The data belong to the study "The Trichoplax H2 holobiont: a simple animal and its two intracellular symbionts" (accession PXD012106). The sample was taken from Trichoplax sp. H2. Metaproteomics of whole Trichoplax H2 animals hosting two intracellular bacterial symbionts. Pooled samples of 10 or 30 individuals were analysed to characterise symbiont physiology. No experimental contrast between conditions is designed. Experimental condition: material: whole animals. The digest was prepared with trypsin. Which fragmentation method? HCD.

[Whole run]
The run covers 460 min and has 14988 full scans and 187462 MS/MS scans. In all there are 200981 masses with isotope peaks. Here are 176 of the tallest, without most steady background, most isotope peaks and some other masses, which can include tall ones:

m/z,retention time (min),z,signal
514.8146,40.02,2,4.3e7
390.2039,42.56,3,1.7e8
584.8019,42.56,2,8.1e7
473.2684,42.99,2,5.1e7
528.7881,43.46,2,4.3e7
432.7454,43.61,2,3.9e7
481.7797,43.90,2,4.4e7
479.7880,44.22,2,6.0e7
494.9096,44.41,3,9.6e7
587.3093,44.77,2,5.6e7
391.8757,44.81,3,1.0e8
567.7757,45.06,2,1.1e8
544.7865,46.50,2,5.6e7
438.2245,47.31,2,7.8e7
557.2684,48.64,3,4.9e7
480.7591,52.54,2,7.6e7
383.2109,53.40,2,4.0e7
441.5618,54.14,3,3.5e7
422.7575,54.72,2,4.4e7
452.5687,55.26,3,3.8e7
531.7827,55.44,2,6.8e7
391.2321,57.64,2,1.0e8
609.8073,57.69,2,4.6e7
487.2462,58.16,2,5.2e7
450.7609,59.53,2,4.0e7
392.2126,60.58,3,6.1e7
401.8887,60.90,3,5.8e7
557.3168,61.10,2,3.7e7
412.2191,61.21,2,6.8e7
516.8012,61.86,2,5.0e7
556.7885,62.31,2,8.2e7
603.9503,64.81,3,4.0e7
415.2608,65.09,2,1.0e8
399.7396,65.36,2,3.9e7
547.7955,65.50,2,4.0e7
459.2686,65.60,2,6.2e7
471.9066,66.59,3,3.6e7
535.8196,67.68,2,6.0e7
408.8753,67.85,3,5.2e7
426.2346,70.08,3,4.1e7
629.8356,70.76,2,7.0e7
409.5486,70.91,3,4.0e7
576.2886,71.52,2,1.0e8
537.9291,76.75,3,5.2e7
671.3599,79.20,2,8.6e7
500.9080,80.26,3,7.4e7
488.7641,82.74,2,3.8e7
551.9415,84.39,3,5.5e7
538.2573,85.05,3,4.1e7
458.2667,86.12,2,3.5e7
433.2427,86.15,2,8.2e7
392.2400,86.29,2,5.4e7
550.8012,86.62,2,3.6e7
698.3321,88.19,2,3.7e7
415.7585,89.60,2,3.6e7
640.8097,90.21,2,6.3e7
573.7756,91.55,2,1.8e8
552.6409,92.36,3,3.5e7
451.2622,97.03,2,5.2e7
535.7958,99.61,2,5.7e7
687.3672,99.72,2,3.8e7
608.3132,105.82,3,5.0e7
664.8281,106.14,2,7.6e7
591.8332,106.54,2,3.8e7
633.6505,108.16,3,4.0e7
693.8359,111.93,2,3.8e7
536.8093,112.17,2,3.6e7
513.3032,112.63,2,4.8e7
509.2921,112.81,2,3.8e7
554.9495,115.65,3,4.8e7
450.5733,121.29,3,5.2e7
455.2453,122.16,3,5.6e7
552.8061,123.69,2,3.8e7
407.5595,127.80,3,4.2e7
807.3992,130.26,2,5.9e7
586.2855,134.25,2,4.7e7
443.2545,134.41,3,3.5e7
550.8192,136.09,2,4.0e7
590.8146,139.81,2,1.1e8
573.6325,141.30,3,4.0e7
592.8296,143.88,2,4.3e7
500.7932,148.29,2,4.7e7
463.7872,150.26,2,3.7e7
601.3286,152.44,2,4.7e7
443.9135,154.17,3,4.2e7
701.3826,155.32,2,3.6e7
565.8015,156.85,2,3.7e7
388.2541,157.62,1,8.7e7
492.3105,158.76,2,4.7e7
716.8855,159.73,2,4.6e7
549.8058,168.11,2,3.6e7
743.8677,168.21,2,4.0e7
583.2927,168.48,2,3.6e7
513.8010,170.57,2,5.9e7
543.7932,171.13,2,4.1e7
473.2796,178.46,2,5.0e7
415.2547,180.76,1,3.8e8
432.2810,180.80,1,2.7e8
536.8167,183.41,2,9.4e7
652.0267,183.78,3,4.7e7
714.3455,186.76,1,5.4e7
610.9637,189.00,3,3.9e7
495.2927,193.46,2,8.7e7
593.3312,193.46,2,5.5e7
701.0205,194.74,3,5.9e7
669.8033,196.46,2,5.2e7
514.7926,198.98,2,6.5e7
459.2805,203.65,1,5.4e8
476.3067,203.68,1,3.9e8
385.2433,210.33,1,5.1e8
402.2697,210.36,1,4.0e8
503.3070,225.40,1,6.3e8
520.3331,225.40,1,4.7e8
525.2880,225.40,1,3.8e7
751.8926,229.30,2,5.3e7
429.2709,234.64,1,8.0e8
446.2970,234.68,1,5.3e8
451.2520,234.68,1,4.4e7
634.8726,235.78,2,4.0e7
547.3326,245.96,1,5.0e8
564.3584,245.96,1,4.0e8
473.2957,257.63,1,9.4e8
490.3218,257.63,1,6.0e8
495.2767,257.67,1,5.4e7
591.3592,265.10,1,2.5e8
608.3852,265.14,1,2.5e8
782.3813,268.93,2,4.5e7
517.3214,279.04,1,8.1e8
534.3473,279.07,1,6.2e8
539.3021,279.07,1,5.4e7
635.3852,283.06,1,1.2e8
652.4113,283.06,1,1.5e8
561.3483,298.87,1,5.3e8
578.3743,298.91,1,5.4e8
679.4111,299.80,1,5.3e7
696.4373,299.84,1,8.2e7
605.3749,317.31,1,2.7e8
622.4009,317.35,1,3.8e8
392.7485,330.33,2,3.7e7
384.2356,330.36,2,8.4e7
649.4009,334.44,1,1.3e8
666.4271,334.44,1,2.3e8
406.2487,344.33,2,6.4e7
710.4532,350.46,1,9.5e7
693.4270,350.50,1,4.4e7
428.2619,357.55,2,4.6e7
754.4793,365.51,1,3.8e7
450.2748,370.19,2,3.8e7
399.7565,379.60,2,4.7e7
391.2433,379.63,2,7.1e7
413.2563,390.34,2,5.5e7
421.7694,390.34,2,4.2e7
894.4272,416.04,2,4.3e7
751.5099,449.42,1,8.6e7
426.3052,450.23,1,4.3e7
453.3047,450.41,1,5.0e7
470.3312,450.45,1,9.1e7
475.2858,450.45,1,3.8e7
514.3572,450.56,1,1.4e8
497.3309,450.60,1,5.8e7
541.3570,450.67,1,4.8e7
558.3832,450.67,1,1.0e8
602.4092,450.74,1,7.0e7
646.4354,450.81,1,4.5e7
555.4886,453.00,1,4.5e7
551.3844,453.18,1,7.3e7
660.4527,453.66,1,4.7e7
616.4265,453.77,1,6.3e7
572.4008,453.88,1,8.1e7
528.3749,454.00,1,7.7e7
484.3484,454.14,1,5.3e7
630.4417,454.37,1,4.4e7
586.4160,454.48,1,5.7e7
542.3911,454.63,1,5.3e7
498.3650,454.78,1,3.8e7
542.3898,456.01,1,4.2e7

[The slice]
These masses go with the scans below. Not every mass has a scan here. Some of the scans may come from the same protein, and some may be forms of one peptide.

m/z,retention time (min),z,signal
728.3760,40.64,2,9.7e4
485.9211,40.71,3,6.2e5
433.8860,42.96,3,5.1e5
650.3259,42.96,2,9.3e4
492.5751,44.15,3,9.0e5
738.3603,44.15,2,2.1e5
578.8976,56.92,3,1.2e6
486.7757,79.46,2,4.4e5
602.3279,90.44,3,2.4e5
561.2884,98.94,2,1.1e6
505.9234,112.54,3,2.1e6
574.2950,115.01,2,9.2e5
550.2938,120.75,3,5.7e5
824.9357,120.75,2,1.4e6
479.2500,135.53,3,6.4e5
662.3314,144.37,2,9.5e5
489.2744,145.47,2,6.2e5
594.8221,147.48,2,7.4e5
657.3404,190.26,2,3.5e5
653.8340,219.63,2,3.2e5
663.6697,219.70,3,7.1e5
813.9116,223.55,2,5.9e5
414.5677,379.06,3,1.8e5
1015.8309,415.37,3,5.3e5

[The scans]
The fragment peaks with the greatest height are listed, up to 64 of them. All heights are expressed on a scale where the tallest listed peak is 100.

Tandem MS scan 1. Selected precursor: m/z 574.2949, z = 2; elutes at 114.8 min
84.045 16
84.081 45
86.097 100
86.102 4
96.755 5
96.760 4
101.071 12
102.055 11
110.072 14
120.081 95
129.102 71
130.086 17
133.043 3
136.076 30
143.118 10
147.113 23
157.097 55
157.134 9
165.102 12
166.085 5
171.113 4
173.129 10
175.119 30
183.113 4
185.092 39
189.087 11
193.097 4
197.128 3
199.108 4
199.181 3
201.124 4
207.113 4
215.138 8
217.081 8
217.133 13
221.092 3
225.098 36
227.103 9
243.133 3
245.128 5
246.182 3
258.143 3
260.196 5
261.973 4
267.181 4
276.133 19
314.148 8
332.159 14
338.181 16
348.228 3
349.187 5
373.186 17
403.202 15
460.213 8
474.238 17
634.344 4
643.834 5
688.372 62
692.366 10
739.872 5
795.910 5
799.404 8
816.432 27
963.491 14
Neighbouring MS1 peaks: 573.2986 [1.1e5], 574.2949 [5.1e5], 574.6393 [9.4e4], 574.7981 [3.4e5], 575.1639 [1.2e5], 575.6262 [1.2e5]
Best hit: SPFQLTAGGNR
Confidence: 0.99
Lower-ranked matches: nothing close
Peak labels:
86.097 L/I immonium
120.081 F immonium
688.372 y7
157.097 a2
185.092 b2
175.119 y1
816.432 y8
276.133 internal FQ
373.186 internal PFQ
474.238 y5
84.045 Q-NH3 immonium
403.202 y4
963.491 y9
332.159 b3
217.133 internal PF-CO
101.071 Q immonium
314.148 b3-H2O
799.404 y8-NH3
215.138 internal LT
460.213 b4
245.128 internal PF
197.128 internal LT-H2O

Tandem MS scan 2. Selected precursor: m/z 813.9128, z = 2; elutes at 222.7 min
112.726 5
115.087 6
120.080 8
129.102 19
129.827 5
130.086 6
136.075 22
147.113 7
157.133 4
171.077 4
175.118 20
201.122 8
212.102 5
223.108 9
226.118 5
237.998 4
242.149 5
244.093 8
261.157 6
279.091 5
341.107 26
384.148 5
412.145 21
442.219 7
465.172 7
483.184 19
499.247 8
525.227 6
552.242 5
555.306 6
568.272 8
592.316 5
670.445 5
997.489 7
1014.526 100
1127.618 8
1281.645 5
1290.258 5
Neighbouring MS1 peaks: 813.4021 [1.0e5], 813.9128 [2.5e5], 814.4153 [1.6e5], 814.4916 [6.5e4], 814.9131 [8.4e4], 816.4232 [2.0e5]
Best hit: no reliable match

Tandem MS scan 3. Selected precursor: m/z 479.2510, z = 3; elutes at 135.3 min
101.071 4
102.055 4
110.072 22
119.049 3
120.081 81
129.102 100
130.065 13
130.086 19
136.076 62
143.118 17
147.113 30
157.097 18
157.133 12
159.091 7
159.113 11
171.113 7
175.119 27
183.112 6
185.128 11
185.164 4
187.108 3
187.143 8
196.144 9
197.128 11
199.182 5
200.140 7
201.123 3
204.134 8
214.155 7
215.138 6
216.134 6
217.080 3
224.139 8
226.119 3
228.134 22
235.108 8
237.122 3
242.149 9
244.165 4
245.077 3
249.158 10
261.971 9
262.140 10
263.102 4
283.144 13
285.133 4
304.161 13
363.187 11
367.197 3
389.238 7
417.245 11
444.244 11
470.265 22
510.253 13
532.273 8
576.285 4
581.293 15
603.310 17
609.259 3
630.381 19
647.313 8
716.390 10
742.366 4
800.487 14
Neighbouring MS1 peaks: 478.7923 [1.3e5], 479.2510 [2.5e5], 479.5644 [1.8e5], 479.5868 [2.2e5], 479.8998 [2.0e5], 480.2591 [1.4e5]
Best hit: SKLDPSNLAFTDK
Confidence: 0.98
Lower-ranked matches: nothing close
Peak labels:
129.102 y1-H2O
120.081 F immonium
147.113 y1
130.086 y1-NH3
581.293 y5
510.253 y4
363.187 y3
444.244 b4
262.140 y2
216.134 b2
742.366 b7

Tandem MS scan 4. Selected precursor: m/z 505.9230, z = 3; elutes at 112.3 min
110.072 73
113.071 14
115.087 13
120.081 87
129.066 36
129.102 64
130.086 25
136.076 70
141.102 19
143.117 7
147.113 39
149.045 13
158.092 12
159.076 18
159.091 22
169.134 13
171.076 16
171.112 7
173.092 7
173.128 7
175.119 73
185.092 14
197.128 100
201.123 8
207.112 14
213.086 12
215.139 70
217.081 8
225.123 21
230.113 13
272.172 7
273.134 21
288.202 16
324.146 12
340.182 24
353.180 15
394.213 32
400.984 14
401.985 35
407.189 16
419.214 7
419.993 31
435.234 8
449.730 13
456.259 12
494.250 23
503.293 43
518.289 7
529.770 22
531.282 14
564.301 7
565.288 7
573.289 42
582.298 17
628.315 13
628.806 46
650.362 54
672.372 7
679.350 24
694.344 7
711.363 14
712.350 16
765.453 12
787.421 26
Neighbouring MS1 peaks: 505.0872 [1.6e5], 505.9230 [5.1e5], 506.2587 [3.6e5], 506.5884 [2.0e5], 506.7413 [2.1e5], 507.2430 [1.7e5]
Best hit: EIQSAAEHFSQIR
Confidence: 0.99
Lower-ranked matches: nothing close
Peak labels:
120.081 F immonium
110.072 H immonium
175.119 y1
215.139 a2
650.362 y5
628.806 y11-NH3²⁺
503.293 y4
573.289 y10²⁺
394.213 y6²⁺
787.421 y6
494.250 y8²⁺
529.770 y9²⁺
225.123 b2-H2O
159.076 internal SA
288.202 y2
353.180 b3-H2O
230.113 internal SAA
449.730 y7-H2O²⁺
628.315 y11-H2O²⁺
158.092 y1-NH3

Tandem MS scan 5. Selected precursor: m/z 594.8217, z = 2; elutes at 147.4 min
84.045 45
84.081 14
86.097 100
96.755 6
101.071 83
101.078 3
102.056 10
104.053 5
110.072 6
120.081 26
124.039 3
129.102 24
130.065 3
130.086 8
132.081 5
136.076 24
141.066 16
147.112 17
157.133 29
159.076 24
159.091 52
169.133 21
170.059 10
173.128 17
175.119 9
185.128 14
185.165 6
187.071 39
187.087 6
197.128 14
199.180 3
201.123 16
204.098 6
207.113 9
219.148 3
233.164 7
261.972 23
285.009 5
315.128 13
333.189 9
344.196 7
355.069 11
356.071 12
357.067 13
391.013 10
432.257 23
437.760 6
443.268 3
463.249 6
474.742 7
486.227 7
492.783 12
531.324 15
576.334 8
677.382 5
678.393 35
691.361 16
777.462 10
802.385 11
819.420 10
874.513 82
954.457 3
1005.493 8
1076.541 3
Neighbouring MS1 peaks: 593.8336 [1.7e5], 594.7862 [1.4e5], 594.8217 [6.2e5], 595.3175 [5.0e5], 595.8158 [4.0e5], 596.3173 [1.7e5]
Best hit: GEQPVFVVTGR
Confidence: 0.99
Lower-ranked matches: nothing close
Peak labels:
101.071 Q immonium
874.513 y8
84.045 E-H2O immonium
187.071 b2
678.393 y6
120.081 F immonium
159.076 a2
432.257 y4
531.324 y5
315.128 b3
492.783 y9-H2O²⁺
777.462 y7
102.056 E immonium
333.189 y3
175.119 y1
344.196 internal PVF
437.760 y8²⁺
443.268 internal PVFV
Further peaks fit a co-eluting peptide: IAWQDISQTK (2+), giving y1 147.112, b2 185.128, y4 463.249, y5 576.334, y6 691.361, y7 819.420, y8 1005.493, y9 1076.541

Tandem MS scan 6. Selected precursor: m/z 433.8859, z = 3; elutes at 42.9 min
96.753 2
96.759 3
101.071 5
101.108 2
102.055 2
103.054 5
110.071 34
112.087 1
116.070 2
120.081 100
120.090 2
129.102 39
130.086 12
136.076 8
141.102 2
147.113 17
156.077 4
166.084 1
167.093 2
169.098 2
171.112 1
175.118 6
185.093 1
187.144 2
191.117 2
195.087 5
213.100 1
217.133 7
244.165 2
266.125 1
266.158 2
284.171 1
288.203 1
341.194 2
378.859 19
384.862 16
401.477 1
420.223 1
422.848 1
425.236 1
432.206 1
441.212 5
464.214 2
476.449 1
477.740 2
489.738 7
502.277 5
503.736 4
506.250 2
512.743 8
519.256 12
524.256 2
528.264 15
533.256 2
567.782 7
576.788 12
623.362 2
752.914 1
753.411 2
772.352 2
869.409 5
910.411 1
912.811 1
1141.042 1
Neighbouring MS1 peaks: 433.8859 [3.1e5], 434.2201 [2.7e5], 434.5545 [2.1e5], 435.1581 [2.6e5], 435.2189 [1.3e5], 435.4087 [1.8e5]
Best hit: FPTDRDQVGHK
Confidence: 0.99
Lower-ranked matches: nothing close
Peak labels:
120.081 F immonium
129.102 y1-H2O
110.071 H immonium
147.113 y1
384.862 y10³⁺
528.264 y9²⁺
519.256 y9-H2O²⁺
576.788 y10²⁺
130.086 y1-NH3
567.782 y10-H2O²⁺
217.133 a2
195.087 internal GH
101.071 Q immonium
341.194 y3
167.093 internal GH-CO
477.740 y8²⁺
101.108 K immonium
266.158 y2-H2O
284.171 y2
420.223 y7²⁺
112.087 R-NH3 immonium

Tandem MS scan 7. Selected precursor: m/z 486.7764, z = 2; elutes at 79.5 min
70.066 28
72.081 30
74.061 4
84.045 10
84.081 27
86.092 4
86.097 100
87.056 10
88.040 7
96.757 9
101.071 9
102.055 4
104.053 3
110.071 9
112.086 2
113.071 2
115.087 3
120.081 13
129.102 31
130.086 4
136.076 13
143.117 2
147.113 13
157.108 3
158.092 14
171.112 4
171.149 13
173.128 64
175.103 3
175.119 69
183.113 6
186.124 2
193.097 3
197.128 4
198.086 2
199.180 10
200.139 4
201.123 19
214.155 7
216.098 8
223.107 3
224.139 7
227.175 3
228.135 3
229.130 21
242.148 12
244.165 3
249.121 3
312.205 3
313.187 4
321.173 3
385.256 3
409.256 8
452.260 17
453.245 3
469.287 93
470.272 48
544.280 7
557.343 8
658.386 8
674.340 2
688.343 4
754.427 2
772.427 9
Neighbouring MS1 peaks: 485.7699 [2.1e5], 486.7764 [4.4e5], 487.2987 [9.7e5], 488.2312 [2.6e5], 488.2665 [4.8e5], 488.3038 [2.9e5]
Best hit: SINTATPLR
Confidence: 0.98
Lower-ranked matches: nothing close
Peak labels:
86.097 L/I immonium
175.119 y1
173.128 a2
70.066 P immonium
201.123 b2
158.092 y1-NH3
87.056 N immonium
772.427 y7
658.386 y6
557.343 y5
183.113 b2-H2O
74.061 T immonium
157.108 y1-H2O
385.256 y3
754.427 y7-H2O
112.086 R-NH3 immonium

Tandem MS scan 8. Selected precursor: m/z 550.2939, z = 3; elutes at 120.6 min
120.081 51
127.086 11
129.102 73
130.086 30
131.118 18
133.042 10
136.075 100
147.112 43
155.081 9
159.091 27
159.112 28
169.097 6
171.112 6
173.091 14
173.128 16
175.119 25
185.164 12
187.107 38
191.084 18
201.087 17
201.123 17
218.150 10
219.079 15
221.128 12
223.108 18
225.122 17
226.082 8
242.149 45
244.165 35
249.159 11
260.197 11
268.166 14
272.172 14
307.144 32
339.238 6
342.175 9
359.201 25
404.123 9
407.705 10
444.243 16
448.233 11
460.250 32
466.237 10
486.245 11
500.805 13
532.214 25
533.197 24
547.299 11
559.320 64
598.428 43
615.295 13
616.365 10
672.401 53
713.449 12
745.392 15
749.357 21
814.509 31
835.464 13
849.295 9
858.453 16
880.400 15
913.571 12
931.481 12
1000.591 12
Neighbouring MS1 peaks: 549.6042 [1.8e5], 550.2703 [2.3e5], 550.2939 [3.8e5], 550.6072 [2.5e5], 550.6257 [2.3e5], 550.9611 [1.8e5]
Best hit: IQQQTNTYIVTPSR
Confidence: 0.99
Lower-ranked matches: nothing close
Peak labels:
136.075 Y immonium
559.320 y5
672.401 y6
242.149 b2
460.250 y4
175.119 y1
359.201 y3
225.122 b2-NH3
835.464 y7
342.175 y3-NH3

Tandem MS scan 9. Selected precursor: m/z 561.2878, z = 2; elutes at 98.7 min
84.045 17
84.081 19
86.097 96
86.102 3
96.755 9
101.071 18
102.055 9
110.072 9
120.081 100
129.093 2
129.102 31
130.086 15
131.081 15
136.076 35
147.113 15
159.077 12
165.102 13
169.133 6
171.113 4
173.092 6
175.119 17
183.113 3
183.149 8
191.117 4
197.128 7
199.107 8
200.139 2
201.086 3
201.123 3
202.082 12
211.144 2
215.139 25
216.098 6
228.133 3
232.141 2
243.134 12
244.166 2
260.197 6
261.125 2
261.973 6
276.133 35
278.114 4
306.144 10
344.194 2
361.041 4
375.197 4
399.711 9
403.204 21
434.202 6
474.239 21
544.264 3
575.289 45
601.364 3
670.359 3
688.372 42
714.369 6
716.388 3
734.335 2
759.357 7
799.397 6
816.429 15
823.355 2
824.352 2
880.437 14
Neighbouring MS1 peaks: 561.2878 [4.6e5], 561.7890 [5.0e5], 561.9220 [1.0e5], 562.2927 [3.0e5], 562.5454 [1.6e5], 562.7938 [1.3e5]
Best hit: SAFQLTAGGNR
Confidence: 0.99
Lower-ranked matches: nothing close
Peak labels:
120.081 F immonium
86.097 L/I immonium
575.289 y6
688.372 y7
276.133 internal FQ
215.139 internal LT
403.204 y4
474.239 y5
101.071 Q immonium
175.119 y1
84.045 Q-NH3 immonium
816.429 y8
131.081 a2
159.077 b2
306.144 b3
399.711 y8-H2O²⁺
197.128 internal LT-H2O
173.092 internal TA
799.397 y8-NH3
434.202 b4
670.359 y7-H2O

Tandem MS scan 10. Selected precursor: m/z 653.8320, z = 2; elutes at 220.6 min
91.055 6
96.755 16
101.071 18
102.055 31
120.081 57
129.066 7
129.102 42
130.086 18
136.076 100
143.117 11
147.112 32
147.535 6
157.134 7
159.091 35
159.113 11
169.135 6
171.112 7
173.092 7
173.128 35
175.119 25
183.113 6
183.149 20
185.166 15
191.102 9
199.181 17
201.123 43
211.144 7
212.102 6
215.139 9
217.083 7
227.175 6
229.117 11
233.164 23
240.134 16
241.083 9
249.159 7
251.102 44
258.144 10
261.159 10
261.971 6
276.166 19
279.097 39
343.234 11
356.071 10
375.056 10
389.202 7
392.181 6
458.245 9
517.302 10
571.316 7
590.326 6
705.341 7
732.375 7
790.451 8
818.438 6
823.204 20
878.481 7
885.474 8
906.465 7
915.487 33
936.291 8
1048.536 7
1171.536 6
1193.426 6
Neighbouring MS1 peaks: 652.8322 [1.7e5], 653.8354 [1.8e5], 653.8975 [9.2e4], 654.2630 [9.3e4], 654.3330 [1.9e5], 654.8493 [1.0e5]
Best hit: DYLPLDVTNTR
Confidence: 0.90
Lower-ranked matches: nothing close
Peak labels:
136.076 Y immonium
251.102 a2
279.097 b2
915.487 y8
175.119 y1
276.166 y2
458.245 y8²⁺
818.438 y7
590.326 y5
392.181 b3

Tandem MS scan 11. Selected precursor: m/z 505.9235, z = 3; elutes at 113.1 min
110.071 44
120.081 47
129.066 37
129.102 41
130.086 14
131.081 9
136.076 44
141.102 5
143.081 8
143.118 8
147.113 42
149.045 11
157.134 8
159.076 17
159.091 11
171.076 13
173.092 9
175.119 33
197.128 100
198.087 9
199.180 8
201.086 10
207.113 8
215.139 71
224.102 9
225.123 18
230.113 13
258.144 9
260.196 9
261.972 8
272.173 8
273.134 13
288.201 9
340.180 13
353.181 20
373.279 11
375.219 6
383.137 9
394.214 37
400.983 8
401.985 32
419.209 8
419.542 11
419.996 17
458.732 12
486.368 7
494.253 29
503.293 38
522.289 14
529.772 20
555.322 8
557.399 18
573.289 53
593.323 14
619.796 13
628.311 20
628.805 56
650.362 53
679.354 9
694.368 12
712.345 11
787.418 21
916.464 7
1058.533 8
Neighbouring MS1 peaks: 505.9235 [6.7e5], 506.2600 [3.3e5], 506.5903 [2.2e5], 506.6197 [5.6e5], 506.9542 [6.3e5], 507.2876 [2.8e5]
Same precursor as scan 4. Recurring here: that scan's y2, y4, y5, y6, y6²⁺, y8²⁺, y9²⁺ and y10²⁺.
Best hit: EIQSAAEHFSQIR
Confidence: 0.99
Lower-ranked matches: nothing close
Peak labels:
215.139 a2
628.805 y11-NH3²⁺
573.289 y10²⁺
650.362 y5
120.081 F immonium
110.071 H immonium
503.293 y4
394.214 y6²⁺
175.119 y1
494.253 y8²⁺
787.418 y6
353.181 b3-H2O
628.311 y11-H2O²⁺
529.772 y9²⁺
225.123 b2-H2O
159.076 internal SA
230.113 internal SAA
458.732 y7²⁺
201.086 internal AE
131.081 internal SA-CO
288.201 y2
173.092 internal AE-CO
143.081 internal AA
1058.533 y9
916.464 y7

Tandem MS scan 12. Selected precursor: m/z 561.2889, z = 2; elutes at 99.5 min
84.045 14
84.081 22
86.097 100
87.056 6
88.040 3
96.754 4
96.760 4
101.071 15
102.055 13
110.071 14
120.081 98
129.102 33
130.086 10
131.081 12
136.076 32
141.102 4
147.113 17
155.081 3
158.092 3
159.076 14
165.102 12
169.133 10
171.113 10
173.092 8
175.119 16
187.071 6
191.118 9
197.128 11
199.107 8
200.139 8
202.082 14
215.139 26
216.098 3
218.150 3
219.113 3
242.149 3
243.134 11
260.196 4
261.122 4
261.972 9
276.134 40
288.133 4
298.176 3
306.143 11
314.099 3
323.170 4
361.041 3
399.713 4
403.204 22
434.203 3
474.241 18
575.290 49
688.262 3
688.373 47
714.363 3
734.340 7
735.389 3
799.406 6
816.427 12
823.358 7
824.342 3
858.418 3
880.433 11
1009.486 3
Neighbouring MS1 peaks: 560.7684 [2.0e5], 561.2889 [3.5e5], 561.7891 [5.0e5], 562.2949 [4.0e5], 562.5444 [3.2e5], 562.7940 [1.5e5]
Same precursor as scan 9. Shared peaks include that scan's b3, b4, y1, y4, y5, y6, y7 and y8.
Best hit: SAFQLTAGGNR
Confidence: 0.99
Lower-ranked matches: nothing close
Peak labels:
86.097 L/I immonium
120.081 F immonium
575.290 y6
688.373 y7
276.134 internal FQ
215.139 internal LT
403.204 y4
474.241 y5
175.119 y1
101.071 Q immonium
84.045 Q-NH3 immonium
159.076 b2
816.427 y8
131.081 a2
197.128 internal LT-H2O
306.143 b3
191.118 internal AF-CO
173.092 internal TA
87.056 N immonium
799.406 y8-NH3
399.713 y8-H2O²⁺
288.133 b3-H2O
158.092 y1-NH3
219.113 internal AF
155.081 internal TA-H2O
242.149 internal QL
434.203 b4

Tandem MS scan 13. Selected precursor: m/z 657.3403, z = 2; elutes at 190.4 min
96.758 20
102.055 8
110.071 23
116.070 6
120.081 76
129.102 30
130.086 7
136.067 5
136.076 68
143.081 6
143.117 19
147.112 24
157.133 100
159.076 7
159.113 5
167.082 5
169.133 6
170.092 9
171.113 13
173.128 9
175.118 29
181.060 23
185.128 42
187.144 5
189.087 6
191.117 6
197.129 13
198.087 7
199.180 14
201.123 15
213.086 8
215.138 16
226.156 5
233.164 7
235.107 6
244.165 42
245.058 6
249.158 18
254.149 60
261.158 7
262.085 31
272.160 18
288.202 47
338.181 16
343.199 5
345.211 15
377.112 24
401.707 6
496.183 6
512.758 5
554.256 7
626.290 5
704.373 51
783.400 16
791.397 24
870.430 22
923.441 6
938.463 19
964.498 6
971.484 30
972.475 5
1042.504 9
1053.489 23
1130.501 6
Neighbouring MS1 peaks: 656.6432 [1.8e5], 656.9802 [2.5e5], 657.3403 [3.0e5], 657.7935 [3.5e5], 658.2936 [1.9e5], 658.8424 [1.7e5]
Best hit: ASLATSGFSFTPK
Confidence: 0.99
Lower-ranked matches: nothing close
Peak labels:
120.081 F immonium
254.149 b3-H2O
244.165 y2
971.484 y9
129.102 y1-H2O
147.112 y1
870.430 y8
272.160 b3
783.400 y7
345.211 y3
1042.504 y10
159.076 b2
130.086 y1-NH3
512.758 y10-H2O²⁺
226.156 y2-H2O
343.199 b4
Further peaks fit a co-eluting peptide: NM[Oxidation]DFSPGFDIR (2+), giving y1 175.118, b2 262.085, y2 288.202, b3 377.112, y6 704.373, y7 791.397, y8 938.463, y9 1053.489

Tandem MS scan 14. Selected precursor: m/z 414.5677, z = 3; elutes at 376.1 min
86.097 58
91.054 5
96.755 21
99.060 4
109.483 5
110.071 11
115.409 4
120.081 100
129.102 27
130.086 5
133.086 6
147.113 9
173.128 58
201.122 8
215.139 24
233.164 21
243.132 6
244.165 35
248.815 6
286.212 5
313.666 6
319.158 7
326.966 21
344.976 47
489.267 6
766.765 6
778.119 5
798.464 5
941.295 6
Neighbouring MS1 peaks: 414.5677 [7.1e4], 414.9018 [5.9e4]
Best hit: unassigned

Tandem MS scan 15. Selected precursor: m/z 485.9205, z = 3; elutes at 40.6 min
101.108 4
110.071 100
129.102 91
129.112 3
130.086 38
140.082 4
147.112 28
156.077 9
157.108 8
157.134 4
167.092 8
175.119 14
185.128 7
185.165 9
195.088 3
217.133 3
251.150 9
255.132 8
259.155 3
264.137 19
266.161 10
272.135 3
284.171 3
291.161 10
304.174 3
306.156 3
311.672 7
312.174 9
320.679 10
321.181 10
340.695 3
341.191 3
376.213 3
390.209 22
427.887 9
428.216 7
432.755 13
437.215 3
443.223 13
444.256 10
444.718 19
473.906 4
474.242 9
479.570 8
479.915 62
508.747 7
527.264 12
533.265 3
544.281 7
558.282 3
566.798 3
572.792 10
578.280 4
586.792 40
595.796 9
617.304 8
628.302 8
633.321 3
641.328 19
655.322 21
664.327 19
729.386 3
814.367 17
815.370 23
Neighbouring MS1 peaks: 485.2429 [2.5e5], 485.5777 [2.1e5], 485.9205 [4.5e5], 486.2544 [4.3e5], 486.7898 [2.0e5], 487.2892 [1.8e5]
Compared with scan 6, the neutral mass is about 156.10 Da heavier. Recurring here: scan 6's y1, y2 and y3.
Best hit: RFPTDRDQVGHK
Confidence: 0.99
Lower-ranked matches: nothing close
Peak labels:
110.071 H immonium
129.102 y1-H2O
479.915 precursor-H2O³⁺
586.792 b10²⁺
130.086 y1-NH3
147.112 y1
655.322 b11²⁺
444.718 b7²⁺
266.161 y2-H2O
167.092 internal GH-CO
617.304 b5
508.747 b8²⁺
101.108 K immonium
578.280 b10-NH3²⁺
304.174 b2
558.282 b9²⁺
195.088 internal GH
341.191 y3
284.171 y2
272.135 internal DR
129.112 a1

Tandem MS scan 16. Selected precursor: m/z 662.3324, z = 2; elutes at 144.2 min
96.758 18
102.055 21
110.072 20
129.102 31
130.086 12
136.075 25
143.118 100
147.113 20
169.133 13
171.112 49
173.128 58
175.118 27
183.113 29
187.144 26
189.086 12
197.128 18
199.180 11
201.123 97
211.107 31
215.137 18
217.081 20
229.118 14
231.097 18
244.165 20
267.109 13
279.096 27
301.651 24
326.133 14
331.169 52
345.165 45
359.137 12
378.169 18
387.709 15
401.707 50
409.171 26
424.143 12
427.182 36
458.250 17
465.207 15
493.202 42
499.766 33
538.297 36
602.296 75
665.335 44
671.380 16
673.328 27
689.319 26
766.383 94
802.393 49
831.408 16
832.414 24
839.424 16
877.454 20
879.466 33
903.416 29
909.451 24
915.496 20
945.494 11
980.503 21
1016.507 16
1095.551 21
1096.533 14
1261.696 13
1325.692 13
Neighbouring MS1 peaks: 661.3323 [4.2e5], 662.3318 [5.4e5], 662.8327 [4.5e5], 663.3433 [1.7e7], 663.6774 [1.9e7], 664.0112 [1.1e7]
Best hit: EVDTLTGTNFAR
Confidence: 0.99
Lower-ranked matches: nothing close
Peak labels:
201.123 a2
766.383 y7
665.335 y6
427.182 b4-H2O
879.466 y8
211.107 b2-H2O
175.118 y1
102.055 a1
326.133 b3-H2O
229.118 b2

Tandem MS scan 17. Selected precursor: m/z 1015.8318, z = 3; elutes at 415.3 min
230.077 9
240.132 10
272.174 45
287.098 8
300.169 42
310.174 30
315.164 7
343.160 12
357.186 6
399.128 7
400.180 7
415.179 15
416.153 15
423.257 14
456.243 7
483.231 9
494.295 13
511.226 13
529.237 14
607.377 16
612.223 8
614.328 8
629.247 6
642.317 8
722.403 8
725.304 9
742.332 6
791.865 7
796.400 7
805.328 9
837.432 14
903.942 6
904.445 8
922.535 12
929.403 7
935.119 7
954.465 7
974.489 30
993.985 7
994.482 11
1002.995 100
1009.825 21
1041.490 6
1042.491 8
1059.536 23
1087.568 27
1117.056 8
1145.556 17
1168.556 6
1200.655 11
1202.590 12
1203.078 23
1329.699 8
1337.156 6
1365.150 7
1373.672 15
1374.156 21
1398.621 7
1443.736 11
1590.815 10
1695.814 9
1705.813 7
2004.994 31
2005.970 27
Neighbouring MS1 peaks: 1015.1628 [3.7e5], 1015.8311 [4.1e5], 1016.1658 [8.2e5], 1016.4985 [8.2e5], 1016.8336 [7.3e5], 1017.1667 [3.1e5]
Best hit: LWGGDLNGDIPTTDFNEILHDDLALYK
Confidence: 0.99
Lower-ranked matches: nothing close
Peak labels:
1002.995 y17²⁺
272.174 a2
300.169 b2
2004.994 y17
310.174 y2
974.489 y8
1087.568 y9
1059.536 y18²⁺
1009.825 precursor-H2O³⁺
1145.556 y20²⁺
607.377 y5
415.179 internal PTTD
1373.672 y25²⁺
416.153 internal WGGD
529.237 b5
423.257 y3
837.432 y7
494.295 y4
511.226 b5-H2O
343.160 internal DLN
1202.590 y21²⁺
994.482 y17-NH3²⁺
1443.736 y12
1200.655 y10
1590.815 y13
230.077 internal GGD
722.403 y6
614.328 a6
642.317 b6
904.445 y15²⁺ M+1
287.098 internal NGD
1042.491 b10 M+1
1329.699 y11
1117.056 y19²⁺
400.180 internal GDLN
1365.150 y25-NH3²⁺
993.985 y17-H2O²⁺
954.465 y16²⁺
1705.813 y14
903.942 y15²⁺
1041.490 b10
357.186 b3

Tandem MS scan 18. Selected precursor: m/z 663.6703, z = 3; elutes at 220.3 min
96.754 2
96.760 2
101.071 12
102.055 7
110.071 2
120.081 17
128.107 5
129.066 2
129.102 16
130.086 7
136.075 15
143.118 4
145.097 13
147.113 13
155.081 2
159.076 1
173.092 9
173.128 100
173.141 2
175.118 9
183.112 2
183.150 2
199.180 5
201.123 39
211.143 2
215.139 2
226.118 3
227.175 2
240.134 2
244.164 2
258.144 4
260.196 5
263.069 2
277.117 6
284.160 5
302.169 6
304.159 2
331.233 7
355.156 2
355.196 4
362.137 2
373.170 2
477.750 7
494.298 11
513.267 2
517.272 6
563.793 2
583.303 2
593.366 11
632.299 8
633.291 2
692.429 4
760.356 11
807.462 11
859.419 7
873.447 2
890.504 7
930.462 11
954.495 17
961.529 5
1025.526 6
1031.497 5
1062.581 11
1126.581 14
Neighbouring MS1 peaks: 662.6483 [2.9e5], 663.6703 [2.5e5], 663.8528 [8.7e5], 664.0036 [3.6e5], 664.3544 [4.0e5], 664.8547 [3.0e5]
Best hit: DKEPIFEVTGLQDNVER
Confidence: 0.99
Lower-ranked matches: nothing close
Peak labels:
120.081 F immonium
101.071 Q immonium
930.462 y8
760.356 y6
175.118 y1
632.299 y5
859.419 b7
102.055 E immonium
517.272 y4
226.118 b2-H2O
373.170 b3
583.303 b5
304.159 y2
873.447 y7
355.156 b3-H2O
Further peaks fit a co-eluting peptide: TVTAM[Oxidation]DVVYALK (2+), giving y1 147.113, b2 201.123, y2 260.196, b3 302.169, y3 331.233, y4 494.298, y5 593.366, y6 692.429, y7 807.462, y8 954.495, y9 1025.526, y10 1126.581

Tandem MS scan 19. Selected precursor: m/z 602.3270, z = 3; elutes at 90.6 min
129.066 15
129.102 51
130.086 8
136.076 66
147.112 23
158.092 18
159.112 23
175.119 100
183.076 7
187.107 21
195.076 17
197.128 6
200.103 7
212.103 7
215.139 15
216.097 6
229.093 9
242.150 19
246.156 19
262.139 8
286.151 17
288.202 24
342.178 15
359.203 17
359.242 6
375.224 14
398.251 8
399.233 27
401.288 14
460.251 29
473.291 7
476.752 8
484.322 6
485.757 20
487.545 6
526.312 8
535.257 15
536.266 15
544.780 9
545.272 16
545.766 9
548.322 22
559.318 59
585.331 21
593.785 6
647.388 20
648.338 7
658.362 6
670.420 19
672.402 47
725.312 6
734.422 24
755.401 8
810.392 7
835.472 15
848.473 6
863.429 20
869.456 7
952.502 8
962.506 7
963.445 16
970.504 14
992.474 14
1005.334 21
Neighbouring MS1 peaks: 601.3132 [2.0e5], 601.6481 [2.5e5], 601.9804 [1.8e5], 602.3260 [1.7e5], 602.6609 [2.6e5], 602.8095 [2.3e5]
Compared with scan 8, the neutral mass is about 156.10 Da heavier. Recurring here: that scan's y1, y3, y4, y5, y6 and y7. Moved by the same mass: scan 8's b2 to 398.251 (b3 here).
Best hit: RIQQQTNTYIVTPSR
Confidence: 0.99
Lower-ranked matches: nothing close
Peak labels:
175.119 y1
136.076 Y immonium
559.318 y5
672.402 y6
460.251 y4
485.757 b8²⁺
158.092 y1-NH3
359.203 y3
342.178 y3-NH3
835.472 y7
970.504 b8
526.312 b4
952.502 b8-H2O
398.251 b3
476.752 b8-H2O²⁺
869.456 b7
Further peaks fit a co-eluting peptide: GANNNSVM[Oxidation]ILR (2+), giving b2 129.066, y2 288.202, y3 401.288, y4 548.322, y5 647.388, y6 734.422, y8 962.506

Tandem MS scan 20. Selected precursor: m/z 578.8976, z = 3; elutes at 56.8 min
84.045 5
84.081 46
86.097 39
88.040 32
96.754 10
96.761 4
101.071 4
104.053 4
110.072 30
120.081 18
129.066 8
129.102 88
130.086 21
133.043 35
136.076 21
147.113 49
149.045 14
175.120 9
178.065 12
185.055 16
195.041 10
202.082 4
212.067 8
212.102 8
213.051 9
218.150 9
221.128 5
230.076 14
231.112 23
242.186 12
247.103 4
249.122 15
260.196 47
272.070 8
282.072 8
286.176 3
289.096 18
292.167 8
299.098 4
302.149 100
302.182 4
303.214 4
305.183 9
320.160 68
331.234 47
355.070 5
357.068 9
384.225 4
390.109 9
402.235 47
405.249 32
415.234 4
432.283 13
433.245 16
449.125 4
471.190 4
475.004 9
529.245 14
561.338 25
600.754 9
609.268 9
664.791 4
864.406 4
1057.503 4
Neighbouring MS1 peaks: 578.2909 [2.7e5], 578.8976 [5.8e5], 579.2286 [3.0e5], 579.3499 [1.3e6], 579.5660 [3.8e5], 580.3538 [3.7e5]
Best hit: DNC[Carbamidomethyl]QC[Carbamidomethyl]PNC[Carbamidomethyl]FHPSAK
Confidence: 0.99
Lower-ranked matches: nothing close
Peak labels:
129.102 y1-H2O
147.113 y1
402.235 y4
84.081 K-NH3 immonium
133.043 C(cam) immonium
88.040 a1
110.072 H immonium
130.086 y1-NH3
120.081 F immonium
529.245 y9²⁺
230.076 b2
213.051 b2-NH3
218.150 y2
390.109 b3
609.268 y10²⁺
600.754 y10-NH3²⁺
305.183 y3
212.067 b2-H2O
84.045 Q-NH3 immonium
202.082 a2
664.791 y11-NH3²⁺
101.071 Q immonium
1057.503 y9
449.125 internal C[Carbamidomethyl]QC[Carbamidomethyl]
384.225 y4-H2O

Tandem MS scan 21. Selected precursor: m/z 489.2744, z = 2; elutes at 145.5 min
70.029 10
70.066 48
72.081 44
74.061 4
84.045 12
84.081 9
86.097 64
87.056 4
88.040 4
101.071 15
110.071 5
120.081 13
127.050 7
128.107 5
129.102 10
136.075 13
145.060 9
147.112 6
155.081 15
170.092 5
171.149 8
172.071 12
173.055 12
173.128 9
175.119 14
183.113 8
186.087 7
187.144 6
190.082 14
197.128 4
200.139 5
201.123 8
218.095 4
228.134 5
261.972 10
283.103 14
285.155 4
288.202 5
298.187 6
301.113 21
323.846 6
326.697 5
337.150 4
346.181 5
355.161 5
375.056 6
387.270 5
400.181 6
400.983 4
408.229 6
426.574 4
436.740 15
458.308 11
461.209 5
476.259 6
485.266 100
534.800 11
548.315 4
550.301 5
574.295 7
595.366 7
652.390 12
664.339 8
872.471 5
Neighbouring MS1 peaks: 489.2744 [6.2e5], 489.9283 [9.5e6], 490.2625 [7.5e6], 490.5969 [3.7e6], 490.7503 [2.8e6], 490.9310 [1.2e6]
Best hit: VTINFVER
Confidence: 0.55
Lower-ranked matches: another sequence or form, 0.45
Peak labels:
86.097 L/I immonium
72.081 V immonium
175.119 y1
120.081 F immonium
84.045 E-H2O immonium
173.128 a2
664.339 y5
201.123 b2
183.113 b2-H2O
550.301 y4
87.056 N immonium
74.061 T immonium

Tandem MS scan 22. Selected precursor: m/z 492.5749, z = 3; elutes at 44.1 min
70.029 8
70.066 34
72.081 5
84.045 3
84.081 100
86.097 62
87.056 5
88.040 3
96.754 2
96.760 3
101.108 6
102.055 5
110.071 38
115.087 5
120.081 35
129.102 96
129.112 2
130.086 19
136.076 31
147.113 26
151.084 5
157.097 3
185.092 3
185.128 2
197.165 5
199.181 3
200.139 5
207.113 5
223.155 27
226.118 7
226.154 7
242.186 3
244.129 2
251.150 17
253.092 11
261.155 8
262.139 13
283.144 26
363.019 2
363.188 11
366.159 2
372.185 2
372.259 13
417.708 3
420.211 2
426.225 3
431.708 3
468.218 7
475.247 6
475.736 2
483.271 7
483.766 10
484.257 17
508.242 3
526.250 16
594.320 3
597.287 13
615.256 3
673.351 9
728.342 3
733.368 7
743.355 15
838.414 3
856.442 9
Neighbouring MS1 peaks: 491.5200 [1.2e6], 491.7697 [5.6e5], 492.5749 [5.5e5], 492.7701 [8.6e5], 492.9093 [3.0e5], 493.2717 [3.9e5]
Best hit: SKHDPSNLAYTDK
Confidence: 0.99
Lower-ranked matches: nothing close
Peak labels:
84.081 K-NH3 immonium
129.102 y1-H2O
86.097 L/I immonium
110.071 H immonium
70.066 P immonium
136.076 Y immonium
147.113 y1
283.144 b5²⁺
130.086 y1-NH3
526.250 y4
597.287 y5
262.139 y2
363.188 y3
468.218 b4
101.108 K immonium
87.056 N immonium
88.040 D immonium
508.242 y4-H2O
431.708 b8-NH3²⁺
475.736 b9²⁺
244.129 y2-H2O

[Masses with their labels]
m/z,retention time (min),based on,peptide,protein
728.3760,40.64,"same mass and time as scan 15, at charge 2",RFPTDRDQVGHK,Gamma-butyrobetaine dioxygenase (B3SDF1)
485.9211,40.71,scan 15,RFPTDRDQVGHK,Gamma-butyrobetaine dioxygenase (B3SDF1)
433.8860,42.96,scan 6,FPTDRDQVGHK,Gamma-butyrobetaine dioxygenase (B3SDF1)
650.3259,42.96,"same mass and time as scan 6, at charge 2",FPTDRDQVGHK,Gamma-butyrobetaine dioxygenase (B3SDF1)
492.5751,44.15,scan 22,SKHDPSNLAYTDK,a variant or close relative of Gamma-butyrobetaine dioxygenase (B3SDF1)
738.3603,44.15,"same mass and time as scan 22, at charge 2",SKHDPSNLAYTDK,a variant or close relative of Gamma-butyrobetaine dioxygenase (B3SDF1)
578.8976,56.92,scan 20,DNC[Carbamidomethyl]QC[Carbamidomethyl]PNC[Carbamidomethyl]FHPSAK,Gamma-butyrobetaine dioxygenase (B3SDF1)
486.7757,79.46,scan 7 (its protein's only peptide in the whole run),SINTATPLR,Cap-specific mRNA (nucleoside-2'-O-)-methyltransferase 1 (B3RKR0) (rests on one peptide)
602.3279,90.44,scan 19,RIQQQTNTYIVTPSR,K Homology domain-containing protein (B3RR43)
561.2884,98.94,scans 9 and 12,SAFQLTAGGNR,a variant or close relative of Gamma-butyrobetaine dioxygenase (B3SDF1)
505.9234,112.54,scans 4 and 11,EIQSAAEHFSQIR,K Homology domain-containing protein (B3RR43)
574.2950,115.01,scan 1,SPFQLTAGGNR,Gamma-butyrobetaine dioxygenase (B3SDF1)
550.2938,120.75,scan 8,IQQQTNTYIVTPSR,K Homology domain-containing protein (B3RR43)
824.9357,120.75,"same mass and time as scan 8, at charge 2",IQQQTNTYIVTPSR,K Homology domain-containing protein (B3RR43)
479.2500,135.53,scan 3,SKLDPSNLAFTDK,Gamma-butyrobetaine dioxygenase (B3SDF1)
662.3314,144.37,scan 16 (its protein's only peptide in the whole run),EVDTLTGTNFAR,small monomeric GTPase (B3RQZ5) (rests on one peptide)
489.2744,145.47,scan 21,VTINFVER (uncertain),"2Fe-2S ferredoxin-type domain-containing protein (B3RYB5), if the peptide is right"
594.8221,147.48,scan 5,GEQPVFVVTGR,K Homology domain-containing protein (B3RR43)
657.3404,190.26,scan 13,ASLATSGFSFTPK,Uncharacterized protein (B3S0J0)
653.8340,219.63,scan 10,DYLPLDVTNTR,Uncharacterized protein (B3S0J0)
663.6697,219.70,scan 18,DKEPIFEVTGLQDNVER,K Homology domain-containing protein (B3RR43)
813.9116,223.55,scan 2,not assigned,-
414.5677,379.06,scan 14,not assigned,-
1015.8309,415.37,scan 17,LWGGDLNGDIPTTDFNEILHDDLALYK,Gamma-butyrobetaine dioxygenase (B3SDF1)

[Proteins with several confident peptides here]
- Scans 1, 3, 6, 9, 12, 15, 17, 20 and 22: 8 peptides of Gamma-butyrobetaine dioxygenase (TRIADDRAFT_38529, B3SDF1, Trichoplax adhaerens) or of its close relatives.
- Scans 4, 5, 8, 11, 18 and 19: 5 peptides of K Homology domain-containing protein (TRIADDRAFT_22806, B3RR43, Trichoplax adhaerens). These scans cover residues 21-31, 41-53 and 110-141 of its 170 residues.
- Scans 10 and 13: 2 peptides of Uncharacterized protein (TRIADDRAFT_57067, B3S0J0, Trichoplax adhaerens). These scans cover residues 129-141 and 239-249 of its 510 residues.